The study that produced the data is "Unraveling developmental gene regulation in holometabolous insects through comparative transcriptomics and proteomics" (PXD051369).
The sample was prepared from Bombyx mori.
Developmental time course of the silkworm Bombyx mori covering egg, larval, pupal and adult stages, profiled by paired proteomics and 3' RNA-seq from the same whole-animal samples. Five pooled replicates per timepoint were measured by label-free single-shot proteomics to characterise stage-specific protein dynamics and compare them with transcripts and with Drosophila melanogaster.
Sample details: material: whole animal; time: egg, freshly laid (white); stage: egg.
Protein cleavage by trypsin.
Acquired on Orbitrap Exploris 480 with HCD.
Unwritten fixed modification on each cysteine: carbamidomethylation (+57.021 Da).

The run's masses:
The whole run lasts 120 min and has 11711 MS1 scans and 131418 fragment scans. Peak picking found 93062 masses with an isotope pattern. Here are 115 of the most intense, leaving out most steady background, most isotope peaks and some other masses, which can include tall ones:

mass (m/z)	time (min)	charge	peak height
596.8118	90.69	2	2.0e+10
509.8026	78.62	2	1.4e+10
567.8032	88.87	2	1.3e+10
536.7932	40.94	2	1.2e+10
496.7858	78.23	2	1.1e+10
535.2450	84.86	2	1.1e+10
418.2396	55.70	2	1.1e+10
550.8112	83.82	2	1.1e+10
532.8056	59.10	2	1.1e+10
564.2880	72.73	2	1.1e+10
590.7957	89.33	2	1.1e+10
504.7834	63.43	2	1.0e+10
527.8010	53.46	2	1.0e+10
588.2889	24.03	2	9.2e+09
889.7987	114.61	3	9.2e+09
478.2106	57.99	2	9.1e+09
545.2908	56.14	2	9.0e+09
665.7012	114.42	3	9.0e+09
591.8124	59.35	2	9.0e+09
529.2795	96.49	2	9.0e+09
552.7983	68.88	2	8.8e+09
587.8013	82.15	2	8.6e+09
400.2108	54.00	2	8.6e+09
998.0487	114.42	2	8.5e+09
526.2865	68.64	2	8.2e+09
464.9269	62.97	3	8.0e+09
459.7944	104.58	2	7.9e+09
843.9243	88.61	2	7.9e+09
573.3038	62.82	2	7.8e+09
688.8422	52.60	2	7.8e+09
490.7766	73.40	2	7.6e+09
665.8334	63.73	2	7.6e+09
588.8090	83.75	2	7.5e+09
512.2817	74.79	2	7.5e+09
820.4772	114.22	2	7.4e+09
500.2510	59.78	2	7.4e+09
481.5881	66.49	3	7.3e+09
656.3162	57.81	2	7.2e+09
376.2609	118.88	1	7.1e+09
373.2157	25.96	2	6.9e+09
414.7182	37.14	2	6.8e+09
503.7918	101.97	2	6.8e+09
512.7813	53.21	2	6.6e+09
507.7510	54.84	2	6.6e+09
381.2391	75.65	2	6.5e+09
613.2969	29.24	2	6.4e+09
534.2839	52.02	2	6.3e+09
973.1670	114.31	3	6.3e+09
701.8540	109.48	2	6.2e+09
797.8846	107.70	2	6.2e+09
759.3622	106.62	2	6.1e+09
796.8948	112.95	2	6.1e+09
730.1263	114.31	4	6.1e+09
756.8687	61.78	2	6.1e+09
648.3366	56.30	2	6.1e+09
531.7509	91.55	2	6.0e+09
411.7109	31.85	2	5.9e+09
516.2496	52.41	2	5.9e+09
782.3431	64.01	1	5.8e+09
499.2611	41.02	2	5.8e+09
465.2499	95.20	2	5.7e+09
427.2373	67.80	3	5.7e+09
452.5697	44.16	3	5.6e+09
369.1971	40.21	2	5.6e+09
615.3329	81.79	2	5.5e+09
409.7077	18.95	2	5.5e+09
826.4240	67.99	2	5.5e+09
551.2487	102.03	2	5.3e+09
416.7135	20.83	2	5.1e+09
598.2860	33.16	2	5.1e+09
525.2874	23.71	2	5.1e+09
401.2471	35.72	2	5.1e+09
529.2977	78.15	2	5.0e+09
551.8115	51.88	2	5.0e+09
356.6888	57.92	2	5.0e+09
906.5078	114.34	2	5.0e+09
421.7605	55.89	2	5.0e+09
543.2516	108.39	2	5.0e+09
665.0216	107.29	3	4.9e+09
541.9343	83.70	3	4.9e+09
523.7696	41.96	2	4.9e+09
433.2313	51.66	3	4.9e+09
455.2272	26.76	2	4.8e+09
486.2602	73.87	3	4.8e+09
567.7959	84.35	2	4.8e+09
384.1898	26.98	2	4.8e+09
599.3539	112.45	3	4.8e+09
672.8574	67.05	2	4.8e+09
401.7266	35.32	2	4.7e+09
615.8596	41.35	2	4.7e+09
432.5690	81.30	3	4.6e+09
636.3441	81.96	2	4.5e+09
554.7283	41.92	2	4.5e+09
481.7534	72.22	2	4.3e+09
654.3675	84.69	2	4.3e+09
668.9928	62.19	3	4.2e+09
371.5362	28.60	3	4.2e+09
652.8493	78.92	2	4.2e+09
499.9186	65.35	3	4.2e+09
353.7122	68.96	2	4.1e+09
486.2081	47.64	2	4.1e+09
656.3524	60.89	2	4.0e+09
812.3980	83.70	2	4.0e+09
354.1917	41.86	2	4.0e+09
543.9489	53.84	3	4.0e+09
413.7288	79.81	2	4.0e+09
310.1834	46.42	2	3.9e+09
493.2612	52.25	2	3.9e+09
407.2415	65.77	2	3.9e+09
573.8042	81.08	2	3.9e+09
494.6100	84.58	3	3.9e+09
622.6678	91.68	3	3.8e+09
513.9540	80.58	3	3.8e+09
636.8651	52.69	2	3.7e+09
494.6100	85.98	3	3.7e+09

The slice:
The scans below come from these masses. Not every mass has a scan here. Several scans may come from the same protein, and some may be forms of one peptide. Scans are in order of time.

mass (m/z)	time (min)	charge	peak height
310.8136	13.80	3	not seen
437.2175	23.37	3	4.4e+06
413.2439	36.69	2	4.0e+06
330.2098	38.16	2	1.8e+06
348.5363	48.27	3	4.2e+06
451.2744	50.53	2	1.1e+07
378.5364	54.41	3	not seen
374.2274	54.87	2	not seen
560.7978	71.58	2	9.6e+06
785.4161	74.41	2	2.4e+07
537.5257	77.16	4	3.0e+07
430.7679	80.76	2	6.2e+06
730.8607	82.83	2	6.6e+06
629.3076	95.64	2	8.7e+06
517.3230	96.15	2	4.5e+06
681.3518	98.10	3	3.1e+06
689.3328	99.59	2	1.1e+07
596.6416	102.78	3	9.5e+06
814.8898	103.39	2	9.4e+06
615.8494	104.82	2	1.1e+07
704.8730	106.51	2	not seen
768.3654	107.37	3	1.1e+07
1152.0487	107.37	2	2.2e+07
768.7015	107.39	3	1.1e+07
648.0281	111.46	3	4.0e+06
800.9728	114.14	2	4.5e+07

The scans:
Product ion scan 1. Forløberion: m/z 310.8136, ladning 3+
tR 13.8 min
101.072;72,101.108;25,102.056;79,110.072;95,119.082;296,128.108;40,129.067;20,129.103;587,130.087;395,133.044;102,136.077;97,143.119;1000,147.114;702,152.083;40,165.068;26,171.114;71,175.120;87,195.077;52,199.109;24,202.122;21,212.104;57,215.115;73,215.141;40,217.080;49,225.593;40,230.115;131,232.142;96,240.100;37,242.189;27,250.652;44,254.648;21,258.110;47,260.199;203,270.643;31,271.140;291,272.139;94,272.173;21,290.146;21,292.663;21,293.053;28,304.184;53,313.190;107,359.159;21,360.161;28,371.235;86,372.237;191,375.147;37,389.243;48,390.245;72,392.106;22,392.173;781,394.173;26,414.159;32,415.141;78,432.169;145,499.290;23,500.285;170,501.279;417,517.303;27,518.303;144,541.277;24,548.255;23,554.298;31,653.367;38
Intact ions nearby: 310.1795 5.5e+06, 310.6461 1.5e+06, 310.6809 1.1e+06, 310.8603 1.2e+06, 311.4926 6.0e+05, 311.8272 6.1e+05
Fragment matches: none
Best match: unidentified

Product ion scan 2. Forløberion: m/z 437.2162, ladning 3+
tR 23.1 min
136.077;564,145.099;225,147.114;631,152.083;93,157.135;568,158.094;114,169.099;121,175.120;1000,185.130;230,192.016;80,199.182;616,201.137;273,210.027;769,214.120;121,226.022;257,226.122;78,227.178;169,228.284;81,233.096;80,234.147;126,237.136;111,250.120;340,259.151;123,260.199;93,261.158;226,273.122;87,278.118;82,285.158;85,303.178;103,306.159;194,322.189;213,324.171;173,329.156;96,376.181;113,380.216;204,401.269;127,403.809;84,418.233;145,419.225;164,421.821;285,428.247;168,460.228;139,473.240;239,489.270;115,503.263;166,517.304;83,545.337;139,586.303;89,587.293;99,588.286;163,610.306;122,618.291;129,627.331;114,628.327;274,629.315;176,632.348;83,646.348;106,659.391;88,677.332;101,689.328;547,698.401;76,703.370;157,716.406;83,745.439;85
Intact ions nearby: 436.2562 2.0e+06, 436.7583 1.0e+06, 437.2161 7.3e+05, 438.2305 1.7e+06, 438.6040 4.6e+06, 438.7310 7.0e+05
Fragment matches:
- y1 +K, 147.114
- y2 +N, 261.158
- y3 +D, 376.181
- y4 +P, 473.240
- y5 +H, 610.306
- y8^2 +ATH, 460.228
- b2 +NY, 278.118
- a2, 250.120
- imm Y, 136.077
Best match: NYLATHHPDNK
Confidence in the match: 0.99
From: Lon protease homolog, mitochondrial (A0A8R2C5H8)

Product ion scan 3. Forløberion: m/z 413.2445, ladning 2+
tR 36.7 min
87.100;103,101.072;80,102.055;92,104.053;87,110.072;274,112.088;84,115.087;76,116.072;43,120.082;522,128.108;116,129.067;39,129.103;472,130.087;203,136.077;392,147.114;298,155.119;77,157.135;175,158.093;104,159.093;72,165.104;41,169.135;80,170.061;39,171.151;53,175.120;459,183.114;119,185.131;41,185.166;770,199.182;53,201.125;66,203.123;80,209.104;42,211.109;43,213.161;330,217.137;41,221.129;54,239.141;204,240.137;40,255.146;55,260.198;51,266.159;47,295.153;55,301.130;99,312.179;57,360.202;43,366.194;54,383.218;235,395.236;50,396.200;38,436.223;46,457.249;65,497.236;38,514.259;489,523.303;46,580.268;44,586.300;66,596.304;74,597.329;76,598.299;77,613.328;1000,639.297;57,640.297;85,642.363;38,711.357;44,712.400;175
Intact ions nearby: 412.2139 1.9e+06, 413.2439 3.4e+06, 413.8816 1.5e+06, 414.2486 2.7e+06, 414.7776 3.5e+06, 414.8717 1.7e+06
Fragment matches:
- y1 +R, 175.120
- y2 +H, 312.179
- y3 +A, 383.218
- y4 +M, 514.259
- y5 +V, 613.328
- y6 +V, 712.400
- b2 +LV, 213.161
- y1-17, 158.093
- y2-17, 295.153
- y3-17, 366.194
- y4-17, 497.236
- y5-17, 596.304
- a2, 185.166
- internal-AH, 209.104
- imm M, 104.053
- imm H, 110.072
- imm R-17, 112.088
Best match: LVVMAHR
Confidence in the match: 0.99
From: Lon protease homolog, mitochondrial (A0A8R2C5H8)

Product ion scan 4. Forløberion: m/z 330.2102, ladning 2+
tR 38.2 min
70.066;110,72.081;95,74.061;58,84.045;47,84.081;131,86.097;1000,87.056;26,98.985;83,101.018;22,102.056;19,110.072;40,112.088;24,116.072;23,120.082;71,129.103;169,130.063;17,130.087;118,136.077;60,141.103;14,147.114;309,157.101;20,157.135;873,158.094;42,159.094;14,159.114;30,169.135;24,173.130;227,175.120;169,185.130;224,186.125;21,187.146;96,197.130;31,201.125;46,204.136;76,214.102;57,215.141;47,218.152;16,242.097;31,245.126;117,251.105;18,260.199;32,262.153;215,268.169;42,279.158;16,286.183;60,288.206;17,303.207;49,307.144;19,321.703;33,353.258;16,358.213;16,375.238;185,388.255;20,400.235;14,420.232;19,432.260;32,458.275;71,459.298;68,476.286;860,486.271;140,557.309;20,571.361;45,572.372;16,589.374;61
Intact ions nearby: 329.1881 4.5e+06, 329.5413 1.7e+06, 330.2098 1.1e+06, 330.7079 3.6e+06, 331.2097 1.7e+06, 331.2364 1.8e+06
Fragment matches:
- y1 +K, 147.114
- y2 +G, 204.136
- y3 +V, 303.207
- y5 +GV, 459.298
- b2 +SL, 201.125
- y1-18, 129.103
- y1-17, 130.087
- y2-18, 186.125
- y3-17, 286.183
- a2, 173.130
- prec-17^2, 321.703
- imm V, 72.081
- imm K-17, 84.081
- imm L/I, 86.097
Best match: SLGVVGK
Confidence in the match: 0.99
From: Cytoplasmic aconitate hydratase (A0A8R1WGX6)

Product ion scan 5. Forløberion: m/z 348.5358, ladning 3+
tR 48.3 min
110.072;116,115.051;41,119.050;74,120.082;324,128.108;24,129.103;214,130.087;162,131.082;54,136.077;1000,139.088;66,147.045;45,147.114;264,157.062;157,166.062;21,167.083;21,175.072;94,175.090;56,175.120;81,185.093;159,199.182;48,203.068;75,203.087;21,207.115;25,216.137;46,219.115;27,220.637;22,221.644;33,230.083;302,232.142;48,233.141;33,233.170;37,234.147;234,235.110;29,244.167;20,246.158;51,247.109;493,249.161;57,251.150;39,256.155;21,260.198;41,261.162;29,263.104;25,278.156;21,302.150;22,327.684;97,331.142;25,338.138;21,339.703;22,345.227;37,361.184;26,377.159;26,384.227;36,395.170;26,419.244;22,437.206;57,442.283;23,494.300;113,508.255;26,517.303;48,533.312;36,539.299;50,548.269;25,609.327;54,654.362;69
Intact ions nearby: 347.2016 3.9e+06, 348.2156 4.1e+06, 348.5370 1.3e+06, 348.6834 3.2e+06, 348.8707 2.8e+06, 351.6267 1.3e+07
Fragment matches:
- y1 +K, 147.114
- y2 +L, 260.198
- y4 +EQ, 517.303
- y5 +H, 654.362
- y5^2, 327.684
- y6^2 +L, 384.227
- y1-18, 129.103
- y1-17, 130.087
- a2, 249.161
- internal-HEQ-18, 377.159
- internal-HEQ, 395.170
- internal-LHEQ, 508.255
- imm H, 110.072
- imm Y, 136.077
Best match: YILHEQLK
Confidence in the match: 0.98
From: Lon protease homolog, mitochondrial (A0A8R2C5H8)

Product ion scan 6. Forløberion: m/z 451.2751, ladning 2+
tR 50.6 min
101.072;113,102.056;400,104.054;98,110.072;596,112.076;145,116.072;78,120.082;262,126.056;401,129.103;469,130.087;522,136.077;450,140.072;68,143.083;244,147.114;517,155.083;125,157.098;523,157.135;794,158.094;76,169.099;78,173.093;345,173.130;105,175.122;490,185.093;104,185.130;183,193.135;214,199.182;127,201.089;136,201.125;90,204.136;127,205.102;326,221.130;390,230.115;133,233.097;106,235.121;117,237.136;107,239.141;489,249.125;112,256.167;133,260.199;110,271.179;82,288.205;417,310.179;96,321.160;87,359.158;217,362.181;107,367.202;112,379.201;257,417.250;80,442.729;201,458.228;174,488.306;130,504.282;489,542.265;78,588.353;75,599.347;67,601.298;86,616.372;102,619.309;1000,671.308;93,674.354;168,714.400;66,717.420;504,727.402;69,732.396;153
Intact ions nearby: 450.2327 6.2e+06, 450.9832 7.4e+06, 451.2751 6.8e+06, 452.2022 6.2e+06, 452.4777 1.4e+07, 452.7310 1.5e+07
Fragment matches:
- y1 +K, 147.114
- y2 +I, 260.199
- y5 +QEV, 616.372
- y6 +T, 717.420
- b2 +AL, 185.130
- y1-18, 129.103
- y1-17, 130.087
- y5-17, 599.347
- a2, 157.135
- imm Q, 101.072
- imm E, 102.056
Best match: ALTQEVIK
Confidence in the match: 0.98
From: Lon protease homolog, mitochondrial (A0A8R2C5H8)

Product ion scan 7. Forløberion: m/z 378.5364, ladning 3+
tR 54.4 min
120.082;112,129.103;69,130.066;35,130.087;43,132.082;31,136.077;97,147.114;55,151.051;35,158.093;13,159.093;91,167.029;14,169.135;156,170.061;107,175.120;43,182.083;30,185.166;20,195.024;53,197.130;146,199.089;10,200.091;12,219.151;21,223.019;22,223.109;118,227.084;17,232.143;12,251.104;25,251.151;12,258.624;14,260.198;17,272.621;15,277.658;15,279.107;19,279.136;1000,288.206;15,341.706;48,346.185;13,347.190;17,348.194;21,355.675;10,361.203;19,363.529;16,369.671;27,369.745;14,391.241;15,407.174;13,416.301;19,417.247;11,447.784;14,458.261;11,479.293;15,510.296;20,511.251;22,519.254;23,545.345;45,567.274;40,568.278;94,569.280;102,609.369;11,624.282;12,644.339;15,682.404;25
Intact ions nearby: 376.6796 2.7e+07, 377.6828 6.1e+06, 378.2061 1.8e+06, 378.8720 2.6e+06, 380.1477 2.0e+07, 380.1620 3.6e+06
Fragment matches: none
Best match: no peptide assigned

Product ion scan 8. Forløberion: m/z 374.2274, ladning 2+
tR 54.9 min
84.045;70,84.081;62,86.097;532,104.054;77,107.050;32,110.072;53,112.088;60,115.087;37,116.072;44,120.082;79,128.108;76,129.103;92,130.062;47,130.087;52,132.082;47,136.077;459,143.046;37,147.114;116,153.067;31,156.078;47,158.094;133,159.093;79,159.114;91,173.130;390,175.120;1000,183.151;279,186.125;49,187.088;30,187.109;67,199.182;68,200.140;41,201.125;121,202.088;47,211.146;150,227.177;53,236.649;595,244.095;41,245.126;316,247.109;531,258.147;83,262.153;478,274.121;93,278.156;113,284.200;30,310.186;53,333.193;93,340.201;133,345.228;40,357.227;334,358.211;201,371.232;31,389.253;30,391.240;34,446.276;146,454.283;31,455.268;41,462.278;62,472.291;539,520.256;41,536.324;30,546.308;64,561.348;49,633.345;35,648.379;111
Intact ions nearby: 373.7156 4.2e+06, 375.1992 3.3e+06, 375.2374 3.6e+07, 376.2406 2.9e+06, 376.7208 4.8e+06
Fragment matches:
- y1 +K, 147.114
- y2 +M, 278.156
- y3 +I, 391.240
- y4 +A, 462.278
- y5 +V, 561.348
- y6 +S, 648.379
- b2 +VS, 187.109
- y1-18, 129.103
- y1-17, 130.087
- a2, 159.114
- imm K-17, 84.081
- imm L/I, 86.097
- imm M, 104.054
Best match: VSVAIMK
Confidence in the match: 0.90
From: Cytoplasmic aconitate hydratase (A0A8R1WGX6)

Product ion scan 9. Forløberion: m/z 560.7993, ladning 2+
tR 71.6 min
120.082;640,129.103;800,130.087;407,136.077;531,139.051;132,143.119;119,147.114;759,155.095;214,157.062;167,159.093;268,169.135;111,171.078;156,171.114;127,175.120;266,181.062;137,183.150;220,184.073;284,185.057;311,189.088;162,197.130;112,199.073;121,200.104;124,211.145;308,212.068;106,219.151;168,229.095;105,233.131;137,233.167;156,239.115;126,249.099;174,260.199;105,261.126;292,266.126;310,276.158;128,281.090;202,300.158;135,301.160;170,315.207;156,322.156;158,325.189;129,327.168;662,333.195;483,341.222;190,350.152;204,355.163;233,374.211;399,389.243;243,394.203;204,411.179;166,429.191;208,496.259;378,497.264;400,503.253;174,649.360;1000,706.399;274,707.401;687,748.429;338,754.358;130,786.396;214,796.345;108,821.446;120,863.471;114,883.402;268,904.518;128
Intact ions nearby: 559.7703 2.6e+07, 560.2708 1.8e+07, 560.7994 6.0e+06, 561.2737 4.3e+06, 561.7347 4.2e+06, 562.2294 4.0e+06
Fragment matches:
- y1 +K, 147.114
- y2 +E, 276.158
- y3 +L, 389.243
- y5 +PY, 649.360
- y6 +V, 748.429
- y8 +GV, 904.518
- y1-18, 129.103
- y1-17, 130.087
- b2-18, 199.073
- b4-18, 355.163
- a2, 189.088
- internal-PYL, 374.211
- internal-PYLE, 503.253
- imm Y, 136.077
Best match: ESGVVPYLEK
Confidence in the match: 0.99
From: Cytoplasmic aconitate hydratase (A0A8R1WGX6)

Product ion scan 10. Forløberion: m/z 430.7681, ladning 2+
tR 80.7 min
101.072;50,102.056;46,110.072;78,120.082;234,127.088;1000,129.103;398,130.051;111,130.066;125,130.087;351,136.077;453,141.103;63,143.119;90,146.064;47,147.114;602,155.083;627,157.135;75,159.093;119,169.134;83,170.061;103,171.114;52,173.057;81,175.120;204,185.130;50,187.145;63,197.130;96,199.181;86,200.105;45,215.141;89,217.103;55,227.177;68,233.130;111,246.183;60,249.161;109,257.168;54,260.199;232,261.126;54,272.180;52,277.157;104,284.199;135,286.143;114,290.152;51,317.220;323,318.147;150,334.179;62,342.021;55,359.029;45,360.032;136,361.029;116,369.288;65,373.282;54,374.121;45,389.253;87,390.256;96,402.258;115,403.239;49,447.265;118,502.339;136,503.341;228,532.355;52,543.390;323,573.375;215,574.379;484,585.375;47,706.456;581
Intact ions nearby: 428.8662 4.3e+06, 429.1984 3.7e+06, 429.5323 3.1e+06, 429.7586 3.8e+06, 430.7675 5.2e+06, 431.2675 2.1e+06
Fragment matches:
- y1 +K, 147.114
- y2 +I, 260.199
- y3 +G, 317.220
- y5 +LL, 543.390
- y6 +Y, 706.456
- y7^2 +P, 402.258
- b2 +GP, 155.083
- b3 +Y, 318.147
- y1-18, 129.103
- y1-17, 130.087
- a2, 127.088
- a3, 290.152
- internal-LG-28, 143.119
- internal-LG, 171.114
- internal-LL-28, 199.181
- internal-LL, 227.177
- internal-PY-28, 233.130
- internal-YL-28, 249.161
- internal-PY, 261.126
- internal-YL, 277.157
- internal-LLG, 284.199
- internal-YLLG, 447.265
- imm Y, 136.077
Best match: GPYLLGIK
Confidence in the match: 0.95
From: Cytoplasmic aconitate hydratase (A0A8R1WGX6)
Likely also present: DGLALTLR, 2+, precursor 429.76. Ions: b2 173.057, y1 175.120, b3 286.143, y3 389.253, y4 502.339, y5 573.375

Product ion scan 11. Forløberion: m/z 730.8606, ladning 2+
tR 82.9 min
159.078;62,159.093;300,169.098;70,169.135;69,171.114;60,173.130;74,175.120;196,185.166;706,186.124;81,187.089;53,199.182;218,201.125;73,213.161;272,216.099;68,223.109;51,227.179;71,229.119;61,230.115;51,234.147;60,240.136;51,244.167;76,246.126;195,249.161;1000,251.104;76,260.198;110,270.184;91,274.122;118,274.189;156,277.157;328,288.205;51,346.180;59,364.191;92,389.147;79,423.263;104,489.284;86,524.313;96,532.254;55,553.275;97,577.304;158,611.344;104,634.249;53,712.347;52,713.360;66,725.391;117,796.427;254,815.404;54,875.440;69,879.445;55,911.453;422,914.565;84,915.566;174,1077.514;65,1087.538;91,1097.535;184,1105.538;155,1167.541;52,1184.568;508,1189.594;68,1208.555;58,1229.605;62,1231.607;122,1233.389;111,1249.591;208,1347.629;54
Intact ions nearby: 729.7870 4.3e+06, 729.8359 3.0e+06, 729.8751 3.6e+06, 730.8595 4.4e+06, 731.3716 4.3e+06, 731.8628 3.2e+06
Fragment matches:
- y2 +IK, 260.198
- y3 +Y, 423.263
- y4 +T, 524.313
- y5 +S, 611.344
- y6 +N, 725.391
- y7 +A, 796.427
- y8 +D, 911.453
- y9 +W, 1097.535
- y10 +S, 1184.568
- y11 +Y, 1347.629
- b2 +LY, 277.157
- b3 +S, 364.191
- y10-17, 1167.541
- b3-18, 346.180
- b4-18, 532.254
- a2, 249.161
- internal-YS-28, 223.109
- internal-SW-28, 246.126
- internal-YS, 251.104
- internal-SW, 274.122
- internal-SWD, 389.147
- imm W, 159.093
Best match: LYSWDANSTYIK
Confidence in the match: 0.99
From: Cytoplasmic aconitate hydratase (A0A8R1WGX6)

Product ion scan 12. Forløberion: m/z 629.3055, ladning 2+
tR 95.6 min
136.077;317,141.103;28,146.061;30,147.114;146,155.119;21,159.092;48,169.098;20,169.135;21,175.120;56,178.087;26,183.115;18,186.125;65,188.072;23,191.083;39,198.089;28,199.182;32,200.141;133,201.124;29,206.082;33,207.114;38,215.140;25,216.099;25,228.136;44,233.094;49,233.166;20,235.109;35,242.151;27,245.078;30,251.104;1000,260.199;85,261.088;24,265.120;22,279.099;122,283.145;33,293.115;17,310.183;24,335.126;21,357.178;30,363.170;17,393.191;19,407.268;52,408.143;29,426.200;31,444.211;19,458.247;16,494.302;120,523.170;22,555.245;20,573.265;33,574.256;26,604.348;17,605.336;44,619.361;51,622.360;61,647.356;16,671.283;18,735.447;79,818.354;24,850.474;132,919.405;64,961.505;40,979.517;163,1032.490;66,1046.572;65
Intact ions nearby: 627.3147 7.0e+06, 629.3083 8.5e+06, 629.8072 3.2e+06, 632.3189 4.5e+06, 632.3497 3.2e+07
Fragment matches:
- y1 +K, 147.114
- y2 +I, 260.199
- y3 +F, 407.268
- y4 +S, 494.302
- y5 +Q, 622.360
- y6 +L, 735.447
- y7 +D, 850.474
- y8 +E, 979.517
- b2 +DY, 279.099
- b3 +E, 408.143
- b4 +D, 523.170
- y5-18, 604.348
- y5-17, 605.336
- y8-18, 961.505
- b2-18, 261.088
- a2, 251.104
- internal-QS-18, 198.089
- internal-SF-28, 207.114
- internal-QS, 216.099
- internal-SF, 235.109
- internal-LQ, 242.151
- internal-ED, 245.078
- internal-YE-28, 265.120
- internal-YE, 293.115
- internal-DLQ, 357.178
- internal-QSF, 363.170
- internal-DLQS, 444.211
- imm Y, 136.077
Best match: DYEDLQSFIK
Confidence in the match: 0.99
From: Lon protease homolog, mitochondrial (A0A8R2C5H8)

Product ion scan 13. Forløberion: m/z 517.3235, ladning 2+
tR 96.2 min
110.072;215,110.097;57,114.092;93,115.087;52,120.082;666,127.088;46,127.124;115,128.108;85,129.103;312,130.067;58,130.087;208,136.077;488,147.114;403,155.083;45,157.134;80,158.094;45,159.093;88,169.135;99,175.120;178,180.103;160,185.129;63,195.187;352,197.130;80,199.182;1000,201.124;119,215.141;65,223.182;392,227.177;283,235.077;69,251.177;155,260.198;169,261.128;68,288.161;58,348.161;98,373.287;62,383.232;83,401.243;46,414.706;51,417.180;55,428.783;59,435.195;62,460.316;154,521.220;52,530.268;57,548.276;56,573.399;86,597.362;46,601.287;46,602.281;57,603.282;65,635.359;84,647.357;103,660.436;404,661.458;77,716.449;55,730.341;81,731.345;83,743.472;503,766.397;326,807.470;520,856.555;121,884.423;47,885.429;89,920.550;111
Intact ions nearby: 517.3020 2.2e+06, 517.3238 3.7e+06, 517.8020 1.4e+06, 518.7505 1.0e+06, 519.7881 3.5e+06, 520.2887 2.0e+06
Fragment matches:
- y1 +K, 147.114
- y2 +L, 260.198
- y3 +L, 373.287
- y4 +S, 460.316
- y5 +L, 573.399
- y6 +S, 660.436
- y7 +M(ox), 807.470
- y8 +L, 920.550
- b2 +LL, 227.177
- y1-18, 129.103
- y1-17, 130.087
- y7-64, 743.472
- y8-64, 856.555
- b6-64, 597.362
- a2, 199.182
- internal-LM(ox)S, 348.161
- internal-SLSL, 401.243
- internal-M(ox)SLS, 435.195
Best match: LLM(ox)SLSLLK
Confidence in the match: 0.99
From: Lon protease homolog, mitochondrial (A0A8R2C5H8)

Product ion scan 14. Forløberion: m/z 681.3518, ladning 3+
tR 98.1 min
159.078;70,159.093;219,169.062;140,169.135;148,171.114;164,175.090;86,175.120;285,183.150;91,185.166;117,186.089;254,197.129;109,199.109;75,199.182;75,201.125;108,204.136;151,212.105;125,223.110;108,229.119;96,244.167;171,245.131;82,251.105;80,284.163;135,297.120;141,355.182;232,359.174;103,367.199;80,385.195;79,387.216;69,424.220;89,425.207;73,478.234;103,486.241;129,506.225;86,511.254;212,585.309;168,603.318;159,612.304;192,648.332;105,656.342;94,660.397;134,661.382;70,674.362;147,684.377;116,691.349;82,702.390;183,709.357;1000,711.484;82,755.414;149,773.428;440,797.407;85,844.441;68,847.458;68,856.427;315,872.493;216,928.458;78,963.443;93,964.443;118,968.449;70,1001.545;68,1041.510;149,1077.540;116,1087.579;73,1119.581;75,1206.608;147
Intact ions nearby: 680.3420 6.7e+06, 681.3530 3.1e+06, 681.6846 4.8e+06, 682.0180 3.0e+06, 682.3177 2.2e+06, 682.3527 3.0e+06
Fragment matches:
- y2 +GK, 204.136
- y3 +Y, 367.199
- y4 +G, 424.220
- y5 +S, 511.254
- y6 +T, 612.304
- y7 +P, 709.357
- y7^2, 355.182
- y8 +F, 856.427
- y10 +GQ, 1041.510
- y19^3, 648.332
- b2 +VP, 197.129
- b6, 603.318
- b7 +V, 702.390
- b8 +A, 773.428
- b9 +V, 872.493
- b10 +E, 1001.545
- y7-18, 691.349
- y16-18^2, 797.407
- b6-18, 585.309
- b7-18, 684.377
- b8-18, 755.414
- a2, 169.135
- internal-SA, 159.078
- internal-VA, 171.114
- internal-GQ, 186.089
- internal-PT, 199.109
- internal-TV, 201.125
- internal-VE, 229.119
- internal-PF, 245.131
- internal-PTSGY, 506.225
Best match: VPFSATVAVEGQFPTSGYGK
Confidence in the match: 0.98
From: Chorion class B (BmCho-92, A0A0K2S2W8)

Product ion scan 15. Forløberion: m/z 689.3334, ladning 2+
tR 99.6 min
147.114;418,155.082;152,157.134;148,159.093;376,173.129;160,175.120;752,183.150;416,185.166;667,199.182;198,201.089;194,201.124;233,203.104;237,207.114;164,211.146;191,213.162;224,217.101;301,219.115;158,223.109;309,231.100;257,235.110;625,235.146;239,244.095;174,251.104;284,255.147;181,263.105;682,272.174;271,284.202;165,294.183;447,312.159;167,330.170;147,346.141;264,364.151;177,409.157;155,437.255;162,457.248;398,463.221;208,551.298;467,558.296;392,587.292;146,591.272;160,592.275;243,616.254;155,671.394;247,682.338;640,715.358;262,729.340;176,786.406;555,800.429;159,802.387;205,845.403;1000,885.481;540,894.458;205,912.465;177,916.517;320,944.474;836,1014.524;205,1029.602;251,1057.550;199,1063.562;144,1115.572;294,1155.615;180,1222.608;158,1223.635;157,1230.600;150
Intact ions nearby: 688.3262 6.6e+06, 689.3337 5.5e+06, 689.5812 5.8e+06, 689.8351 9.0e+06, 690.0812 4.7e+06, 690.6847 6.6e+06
Fragment matches:
- y1 +K, 147.114
- y2 +F, 294.183
- y3 +Y, 457.248
- y4 +T, 558.296
- y6 +DL, 786.406
- y7 +V, 885.481
- y8 +E, 1014.524
- y9 +T, 1115.572
- y10 +D, 1230.600
- b2 +FD, 263.105
- b3 +T, 364.151
- b3-18, 346.141
- a2, 235.110
- internal-TEV-18, 312.159
- internal-TEV, 330.170
Best match: FDTEVDLTYFK
Confidence in the match: 0.99
From: Cytoplasmic aconitate hydratase (A0A8R1WGX6)

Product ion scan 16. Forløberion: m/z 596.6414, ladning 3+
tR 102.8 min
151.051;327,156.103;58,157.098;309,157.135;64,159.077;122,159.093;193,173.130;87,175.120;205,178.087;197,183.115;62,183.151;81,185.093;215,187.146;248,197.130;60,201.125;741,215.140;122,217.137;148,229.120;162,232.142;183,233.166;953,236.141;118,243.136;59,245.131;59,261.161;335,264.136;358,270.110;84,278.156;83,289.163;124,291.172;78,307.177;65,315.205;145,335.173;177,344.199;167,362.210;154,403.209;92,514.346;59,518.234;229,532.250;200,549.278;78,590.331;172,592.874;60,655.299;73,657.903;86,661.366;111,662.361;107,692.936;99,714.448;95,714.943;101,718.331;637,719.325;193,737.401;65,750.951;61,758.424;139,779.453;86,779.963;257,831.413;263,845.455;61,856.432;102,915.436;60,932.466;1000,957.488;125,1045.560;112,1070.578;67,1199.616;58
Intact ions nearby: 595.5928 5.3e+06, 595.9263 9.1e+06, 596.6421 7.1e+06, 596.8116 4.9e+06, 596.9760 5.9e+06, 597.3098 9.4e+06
Fragment matches:
- y2 +MK, 278.156
- y5 +GDV, 549.278
- y6 +L, 662.361
- y8 +GH, 856.432
- y9 +T, 957.488
- y10 +L, 1070.578
- y11 +E, 1199.616
- b2 +SP, 185.093
- b7, 718.331
- b8 +L, 831.413
- b9 +T, 932.466
- y5-17, 532.250
- a2, 157.098
Best match: SPFGSLELTGHLGDVMK
Confidence in the match: 0.99
From: Lon protease homolog, mitochondrial (A0A8R2C5H8)

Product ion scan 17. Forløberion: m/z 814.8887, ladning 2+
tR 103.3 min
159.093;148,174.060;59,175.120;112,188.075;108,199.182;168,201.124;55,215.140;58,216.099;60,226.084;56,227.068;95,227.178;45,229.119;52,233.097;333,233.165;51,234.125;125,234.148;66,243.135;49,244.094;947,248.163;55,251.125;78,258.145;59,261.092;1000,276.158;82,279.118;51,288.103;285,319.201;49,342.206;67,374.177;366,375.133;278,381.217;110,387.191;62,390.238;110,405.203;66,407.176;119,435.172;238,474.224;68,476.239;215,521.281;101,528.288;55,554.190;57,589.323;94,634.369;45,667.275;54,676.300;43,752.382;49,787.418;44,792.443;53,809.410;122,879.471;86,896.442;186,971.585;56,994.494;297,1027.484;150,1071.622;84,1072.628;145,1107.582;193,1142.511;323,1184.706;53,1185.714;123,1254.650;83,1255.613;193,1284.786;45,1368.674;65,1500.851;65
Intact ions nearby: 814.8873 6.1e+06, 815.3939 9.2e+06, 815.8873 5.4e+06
Fragment matches:
- y2 +EK, 276.158
- y3 +E, 405.203
- y4 +A, 476.239
- y5 +I, 589.323
- y6 +Y, 752.382
- y7 +G, 809.410
- y8 +S, 896.442
- y9 +M, 1027.484
- y10 +D, 1142.511
- y12 +LI, 1368.674
- b2 +ME, 261.092
- b3 +L, 374.177
- y2-18, 258.145
- y3-18, 387.191
- a2, 233.097
- internal-LID, 342.206
Best match: MELIDMSGYIAEEK
Confidence in the match: 0.99
From: Lon protease homolog, mitochondrial (A0A8R2C5H8)
Likely also present: DQMFLNSSALMAATK, 2+, precursor 814.40. Ions: b2 244.094, y2 248.163, y3 319.201, b3 375.133, y4 390.238, y5 521.281, y9 879.471

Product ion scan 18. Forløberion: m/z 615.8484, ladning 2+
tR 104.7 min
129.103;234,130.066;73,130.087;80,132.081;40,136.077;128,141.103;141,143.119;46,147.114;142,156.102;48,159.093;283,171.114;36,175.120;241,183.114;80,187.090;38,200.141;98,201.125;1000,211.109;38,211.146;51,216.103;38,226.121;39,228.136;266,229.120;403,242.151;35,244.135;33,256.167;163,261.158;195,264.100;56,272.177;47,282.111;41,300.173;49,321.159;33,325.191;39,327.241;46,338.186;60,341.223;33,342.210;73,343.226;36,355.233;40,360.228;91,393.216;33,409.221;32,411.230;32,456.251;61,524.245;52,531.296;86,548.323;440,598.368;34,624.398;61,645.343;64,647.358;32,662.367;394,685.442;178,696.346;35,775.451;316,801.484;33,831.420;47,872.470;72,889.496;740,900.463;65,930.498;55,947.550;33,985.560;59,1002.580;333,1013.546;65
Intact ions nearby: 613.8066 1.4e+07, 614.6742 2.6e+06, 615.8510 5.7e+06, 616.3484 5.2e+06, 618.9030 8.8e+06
Fragment matches:
- y1 +R, 175.120
- y2 +Y, 338.186
- y4 +PL, 548.323
- y5 +N, 662.367
- y6 +L, 775.451
- y7 +N, 889.496
- y8 +I, 1002.580
- b2 +DI, 229.120
- b4 +IN, 456.251
- y2-17, 321.159
- y4-17, 531.296
- y5-17, 645.343
- y7-17, 872.470
- y8-17, 985.560
- b2-18, 211.109
- a2, 201.125
- internal-IN-28, 200.141
- internal-PL, 211.146
- internal-IN, 228.136
- internal-LNP, 325.191
- internal-IIN, 341.223
- imm Y, 136.077
Best match: DIINLNPLYR
Confidence in the match: 0.99
From: Lon protease homolog, mitochondrial (A0A8R2C5H8)

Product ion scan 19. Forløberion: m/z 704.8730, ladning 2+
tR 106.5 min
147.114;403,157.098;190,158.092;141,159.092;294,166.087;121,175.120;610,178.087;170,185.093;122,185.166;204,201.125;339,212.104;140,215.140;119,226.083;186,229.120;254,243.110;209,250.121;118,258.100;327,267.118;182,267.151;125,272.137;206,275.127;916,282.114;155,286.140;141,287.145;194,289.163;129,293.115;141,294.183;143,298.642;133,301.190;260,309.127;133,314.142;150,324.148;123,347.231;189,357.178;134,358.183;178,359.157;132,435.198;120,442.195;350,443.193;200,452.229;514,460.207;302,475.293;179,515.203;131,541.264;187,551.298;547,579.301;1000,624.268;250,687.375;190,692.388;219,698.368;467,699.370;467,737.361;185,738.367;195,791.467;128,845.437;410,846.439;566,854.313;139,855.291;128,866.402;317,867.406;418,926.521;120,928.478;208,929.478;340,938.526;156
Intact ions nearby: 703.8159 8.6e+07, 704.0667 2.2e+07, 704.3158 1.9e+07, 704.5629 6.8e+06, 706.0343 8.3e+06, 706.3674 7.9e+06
Fragment matches:
- y1 +K, 147.114
- y2 +F, 294.183
- y5 +PGM, 579.301
- y6 +I, 692.388
- y8 +FV, 938.526
- b2 +VE, 229.120
- a2, 201.125
Best match: VENQFVIPGMFK
Confidence in the match: 0.80
From: Cytoplasmic aconitate hydratase (A0A8R1WGX6), if the peptide is right

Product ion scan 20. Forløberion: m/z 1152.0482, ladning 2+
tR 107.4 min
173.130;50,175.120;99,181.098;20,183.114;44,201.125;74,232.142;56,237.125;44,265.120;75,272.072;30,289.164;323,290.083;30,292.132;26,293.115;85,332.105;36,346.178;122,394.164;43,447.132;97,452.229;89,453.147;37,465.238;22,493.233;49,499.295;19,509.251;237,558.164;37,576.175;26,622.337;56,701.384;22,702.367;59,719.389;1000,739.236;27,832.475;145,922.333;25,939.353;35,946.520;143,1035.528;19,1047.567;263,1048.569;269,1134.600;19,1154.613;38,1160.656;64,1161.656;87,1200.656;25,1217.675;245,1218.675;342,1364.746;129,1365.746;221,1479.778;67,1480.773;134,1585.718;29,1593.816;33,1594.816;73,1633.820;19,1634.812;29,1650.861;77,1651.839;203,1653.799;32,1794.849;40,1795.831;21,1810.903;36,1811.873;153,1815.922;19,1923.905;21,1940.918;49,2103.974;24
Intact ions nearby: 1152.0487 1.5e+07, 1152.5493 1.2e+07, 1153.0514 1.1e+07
Fragment matches:
- y1 +R, 175.120
- y2 +G, 232.142
- y3 +G, 289.164
- y4 +Y, 452.229
- y5 +G, 509.251
- y6 +L, 622.337
- y7 +P, 719.389
- y8 +L, 832.475
- y9 +N, 946.520
- y10 +T, 1047.567
- y11 +L, 1160.656
- y12 +G, 1217.675
- y13 +F, 1364.746
- y14 +D, 1479.778
- y15 +N, 1593.816
- b2 +VT, 201.125
- b4 +YE, 493.233
- b8, 939.353
- b16, 1794.849
- y7-17, 702.367
- y12-17, 1200.656
- y16-17, 1633.820
- b2-18, 183.114
- b3-18, 346.178
- b8-17, 922.333
- a2, 173.130
- a4, 465.238
- internal-TY-28, 237.125
- internal-TY, 265.120
- internal-EC-18, 272.072
- internal-EC, 290.083
- internal-YE, 293.115
- internal-CGN, 332.105
- internal-TYE, 394.164
- internal-CGND, 447.132
- internal-YEC, 453.147
- y10 13C, 1048.569
- y11 13C, 1161.656
- y12 13C, 1218.675
- y16-17 13C, 1634.812
Best match: VTYECGNDFGLTNLPLGYGGR
Confidence in the match: 0.99
From: Chorion class B (BmCho-92, A0A0K2S2W8)

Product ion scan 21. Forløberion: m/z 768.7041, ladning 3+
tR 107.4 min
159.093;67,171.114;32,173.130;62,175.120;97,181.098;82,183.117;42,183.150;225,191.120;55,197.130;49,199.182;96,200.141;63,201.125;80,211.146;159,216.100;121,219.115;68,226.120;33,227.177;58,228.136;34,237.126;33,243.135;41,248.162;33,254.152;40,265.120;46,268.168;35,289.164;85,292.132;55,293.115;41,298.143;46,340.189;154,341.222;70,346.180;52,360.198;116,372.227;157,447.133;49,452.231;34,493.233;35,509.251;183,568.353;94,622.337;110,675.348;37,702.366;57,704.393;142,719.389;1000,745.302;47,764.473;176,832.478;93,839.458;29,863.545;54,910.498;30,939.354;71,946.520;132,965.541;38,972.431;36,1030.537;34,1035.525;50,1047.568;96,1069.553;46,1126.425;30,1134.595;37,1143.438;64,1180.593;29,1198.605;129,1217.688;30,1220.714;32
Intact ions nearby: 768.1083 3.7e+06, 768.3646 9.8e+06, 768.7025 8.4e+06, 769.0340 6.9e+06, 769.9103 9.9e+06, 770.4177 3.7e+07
Fragment matches:
- y1 +R, 175.120
- y3 +GG, 289.164
- y4 +Y, 452.231
- y5 +G, 509.251
- y6 +L, 622.337
- y7 +P, 719.389
- y7^2, 360.198
- y8 +L, 832.478
- y9 +N, 946.520
- y10 +T, 1047.568
- b2 +VT, 201.125
- b4 +YE, 493.233
- b8, 939.354
- y7-17, 702.366
- y10-17, 1030.537
- b2-18, 183.117
- b3-18, 346.180
- b10-17, 1126.425
- a2, 173.130
- internal-GL, 171.114
- internal-LP-28, 183.150
- internal-NL-28, 200.141
- internal-LP, 211.146
- internal-TN, 216.100
- internal-NL, 228.136
- internal-TY-28, 237.126
- internal-TY, 265.120
- internal-PLG, 268.168
- internal-YE, 293.115
- internal-CGND, 447.133
Best match: VTYECGNDFGLTNLPLGYGGR selected as M+1
Confidence in the match: 0.99
From: Chorion class B (BmCho-92, A0A0K2S2W8)

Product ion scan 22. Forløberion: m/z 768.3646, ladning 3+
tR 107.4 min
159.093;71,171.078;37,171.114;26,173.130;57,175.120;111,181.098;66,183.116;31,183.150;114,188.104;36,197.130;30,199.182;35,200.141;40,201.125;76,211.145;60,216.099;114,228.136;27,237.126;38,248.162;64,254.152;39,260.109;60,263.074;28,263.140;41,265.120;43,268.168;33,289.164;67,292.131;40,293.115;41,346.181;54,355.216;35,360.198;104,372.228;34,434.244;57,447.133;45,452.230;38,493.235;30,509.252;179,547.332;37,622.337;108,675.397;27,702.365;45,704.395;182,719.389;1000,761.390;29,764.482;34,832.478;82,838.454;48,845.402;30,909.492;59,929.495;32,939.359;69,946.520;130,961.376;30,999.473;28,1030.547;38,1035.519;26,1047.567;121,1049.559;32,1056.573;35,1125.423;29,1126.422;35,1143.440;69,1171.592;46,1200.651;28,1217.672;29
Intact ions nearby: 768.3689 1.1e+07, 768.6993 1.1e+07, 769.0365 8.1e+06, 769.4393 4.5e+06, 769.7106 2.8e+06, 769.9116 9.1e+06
The same neutral mass as scan 20, at another charge and at about the same time. The peaks in common include scan 20's y4, y5, y6, y7, y8, y9, y10 and y12.
Fragment matches:
- y1 +R, 175.120
- y3 +GG, 289.164
- y4 +Y, 452.230
- y5 +G, 509.252
- y6 +L, 622.337
- y7 +P, 719.389
- y7^2, 360.198
- y8 +L, 832.478
- y9 +N, 946.520
- y10 +T, 1047.567
- y12 +GL, 1217.672
- b2 +VT, 201.125
- b4 +YE, 493.235
- b8, 939.359
- b10 +FG, 1143.440
- y7-17, 702.365
- y9-17, 929.495
- y10-17, 1030.547
- y12-17, 1200.651
- b2-18, 183.116
- b3-18, 346.181
- b10-17, 1126.422
- a2, 173.130
- internal-GL, 171.114
- internal-LP-28, 183.150
- internal-NL-28, 200.141
- internal-LP, 211.145
- internal-NL, 228.136
- internal-TY-28, 237.126
- internal-TY, 265.120
- internal-PLG, 268.168
- internal-YE, 293.115
- internal-CGND, 447.133
Best match: VTYECGNDFGLTNLPLGYGGR
Confidence in the match: 0.99
From: Chorion class B (BmCho-92, A0A0K2S2W8)
Likely also present: NTM(ox)DFAYQLWTK, 2+, precursor 767.36. Ions: b2 216.099, y2 248.162, y3 434.244, y4 547.332, y6 838.454, y7 909.492, y9 1171.592

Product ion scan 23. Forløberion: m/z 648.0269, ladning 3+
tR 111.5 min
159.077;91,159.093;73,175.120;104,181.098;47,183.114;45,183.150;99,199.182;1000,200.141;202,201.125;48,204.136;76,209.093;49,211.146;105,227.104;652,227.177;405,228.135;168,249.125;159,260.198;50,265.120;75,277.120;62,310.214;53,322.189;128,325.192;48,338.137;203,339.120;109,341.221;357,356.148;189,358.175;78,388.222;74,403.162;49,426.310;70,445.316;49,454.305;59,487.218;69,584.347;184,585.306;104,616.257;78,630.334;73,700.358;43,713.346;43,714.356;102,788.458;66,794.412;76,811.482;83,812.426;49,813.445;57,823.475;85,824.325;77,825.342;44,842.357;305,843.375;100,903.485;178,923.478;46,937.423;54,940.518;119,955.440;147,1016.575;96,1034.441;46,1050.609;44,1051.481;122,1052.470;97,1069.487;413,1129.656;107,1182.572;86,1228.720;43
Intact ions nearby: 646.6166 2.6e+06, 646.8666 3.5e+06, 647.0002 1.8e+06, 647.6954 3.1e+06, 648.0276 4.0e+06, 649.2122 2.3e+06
Fragment matches:
- y2 +GK, 204.136
- y4 +KI, 445.316
- y7 +EVD, 788.458
- y8 +D, 903.485
- y9 +I, 1016.575
- y10 +L, 1129.656
- y11 +V, 1228.720
- b2 +TG, 159.077
- b7, 713.346
- b8 +V, 812.426
- b8-18, 794.412
Best match: TGTENPLVLIDEVDKIGK selected as M+1
Confidence in the match: 0.90
From: Lon protease homolog, mitochondrial (A0A8R2C5H8)

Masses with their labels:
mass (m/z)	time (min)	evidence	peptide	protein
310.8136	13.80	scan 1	unassigned	-
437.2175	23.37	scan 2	NYLATHHPDNK	Lon protease homolog, mitochondrial (A0A8R2C5H8)
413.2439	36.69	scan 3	LVVMAHR	Lon protease homolog, mitochondrial (A0A8R2C5H8)
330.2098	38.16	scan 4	SLGVVGK	Cytoplasmic aconitate hydratase (A0A8R1WGX6)
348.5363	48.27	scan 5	YILHEQLK	Lon protease homolog, mitochondrial (A0A8R2C5H8)
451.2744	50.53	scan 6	ALTQEVIK	Lon protease homolog, mitochondrial (A0A8R2C5H8)
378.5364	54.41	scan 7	unassigned	-
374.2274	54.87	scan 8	VSVAIMK	Cytoplasmic aconitate hydratase (A0A8R1WGX6)
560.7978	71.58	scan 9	ESGVVPYLEK	Cytoplasmic aconitate hydratase (A0A8R1WGX6)
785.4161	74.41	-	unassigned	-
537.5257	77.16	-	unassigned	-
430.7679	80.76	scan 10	GPYLLGIK	Cytoplasmic aconitate hydratase (A0A8R1WGX6)
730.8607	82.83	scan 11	LYSWDANSTYIK	Cytoplasmic aconitate hydratase (A0A8R1WGX6)
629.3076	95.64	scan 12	DYEDLQSFIK	Lon protease homolog, mitochondrial (A0A8R2C5H8)
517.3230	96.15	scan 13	LLM(ox)SLSLLK	Lon protease homolog, mitochondrial (A0A8R2C5H8)
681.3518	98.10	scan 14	VPFSATVAVEGQFPTSGYGK	BmCho-92
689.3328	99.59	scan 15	FDTEVDLTYFK	Cytoplasmic aconitate hydratase (A0A8R1WGX6)
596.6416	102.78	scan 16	SPFGSLELTGHLGDVMK	Lon protease homolog, mitochondrial (A0A8R2C5H8)
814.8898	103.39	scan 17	MELIDMSGYIAEEK	Lon protease homolog, mitochondrial (A0A8R2C5H8)
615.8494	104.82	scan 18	DIINLNPLYR	Lon protease homolog, mitochondrial (A0A8R2C5H8)
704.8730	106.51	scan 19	VENQFVIPGMFK (uncertain)	Cytoplasmic aconitate hydratase (A0A8R1WGX6), if the peptide is right
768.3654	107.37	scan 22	VTYECGNDFGLTNLPLGYGGR	BmCho-92
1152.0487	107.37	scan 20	VTYECGNDFGLTNLPLGYGGR	BmCho-92
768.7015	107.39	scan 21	VTYECGNDFGLTNLPLGYGGR selected as M+1	BmCho-92
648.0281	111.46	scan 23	TGTENPLVLIDEVDKIGK selected as M+1	Lon protease homolog, mitochondrial (A0A8R2C5H8)
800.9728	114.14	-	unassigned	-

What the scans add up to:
- Scans 2, 3, 5, 6, 12, 13, 16, 17, 18 and 23: 10 peptides of Lon protease homolog, mitochondrial (A0A8R2C5H8). These scans cover residues 191-197, 288-295, 299-308, 356-364, 391-398, 577-594, 650-663, 790-806, 818-828 and 914-923 of its 958 residues.
- Scans 4, 8, 9, 10, 11 and 15: 6 peptides of Cytoplasmic aconitate hydratase (A0A8R1WGX6). These scans cover residues 273-279, 383-389, 488-497, 637-648, 790-797 and 869-879 of its 892 residues. Scan 19 may belong here too.
- Scans 14, 20, 21 and 22: 2 peptides of Chorion class B (BmCho-92, A0A0K2S2W8). These scans cover residues 65-105 of its 116 residues.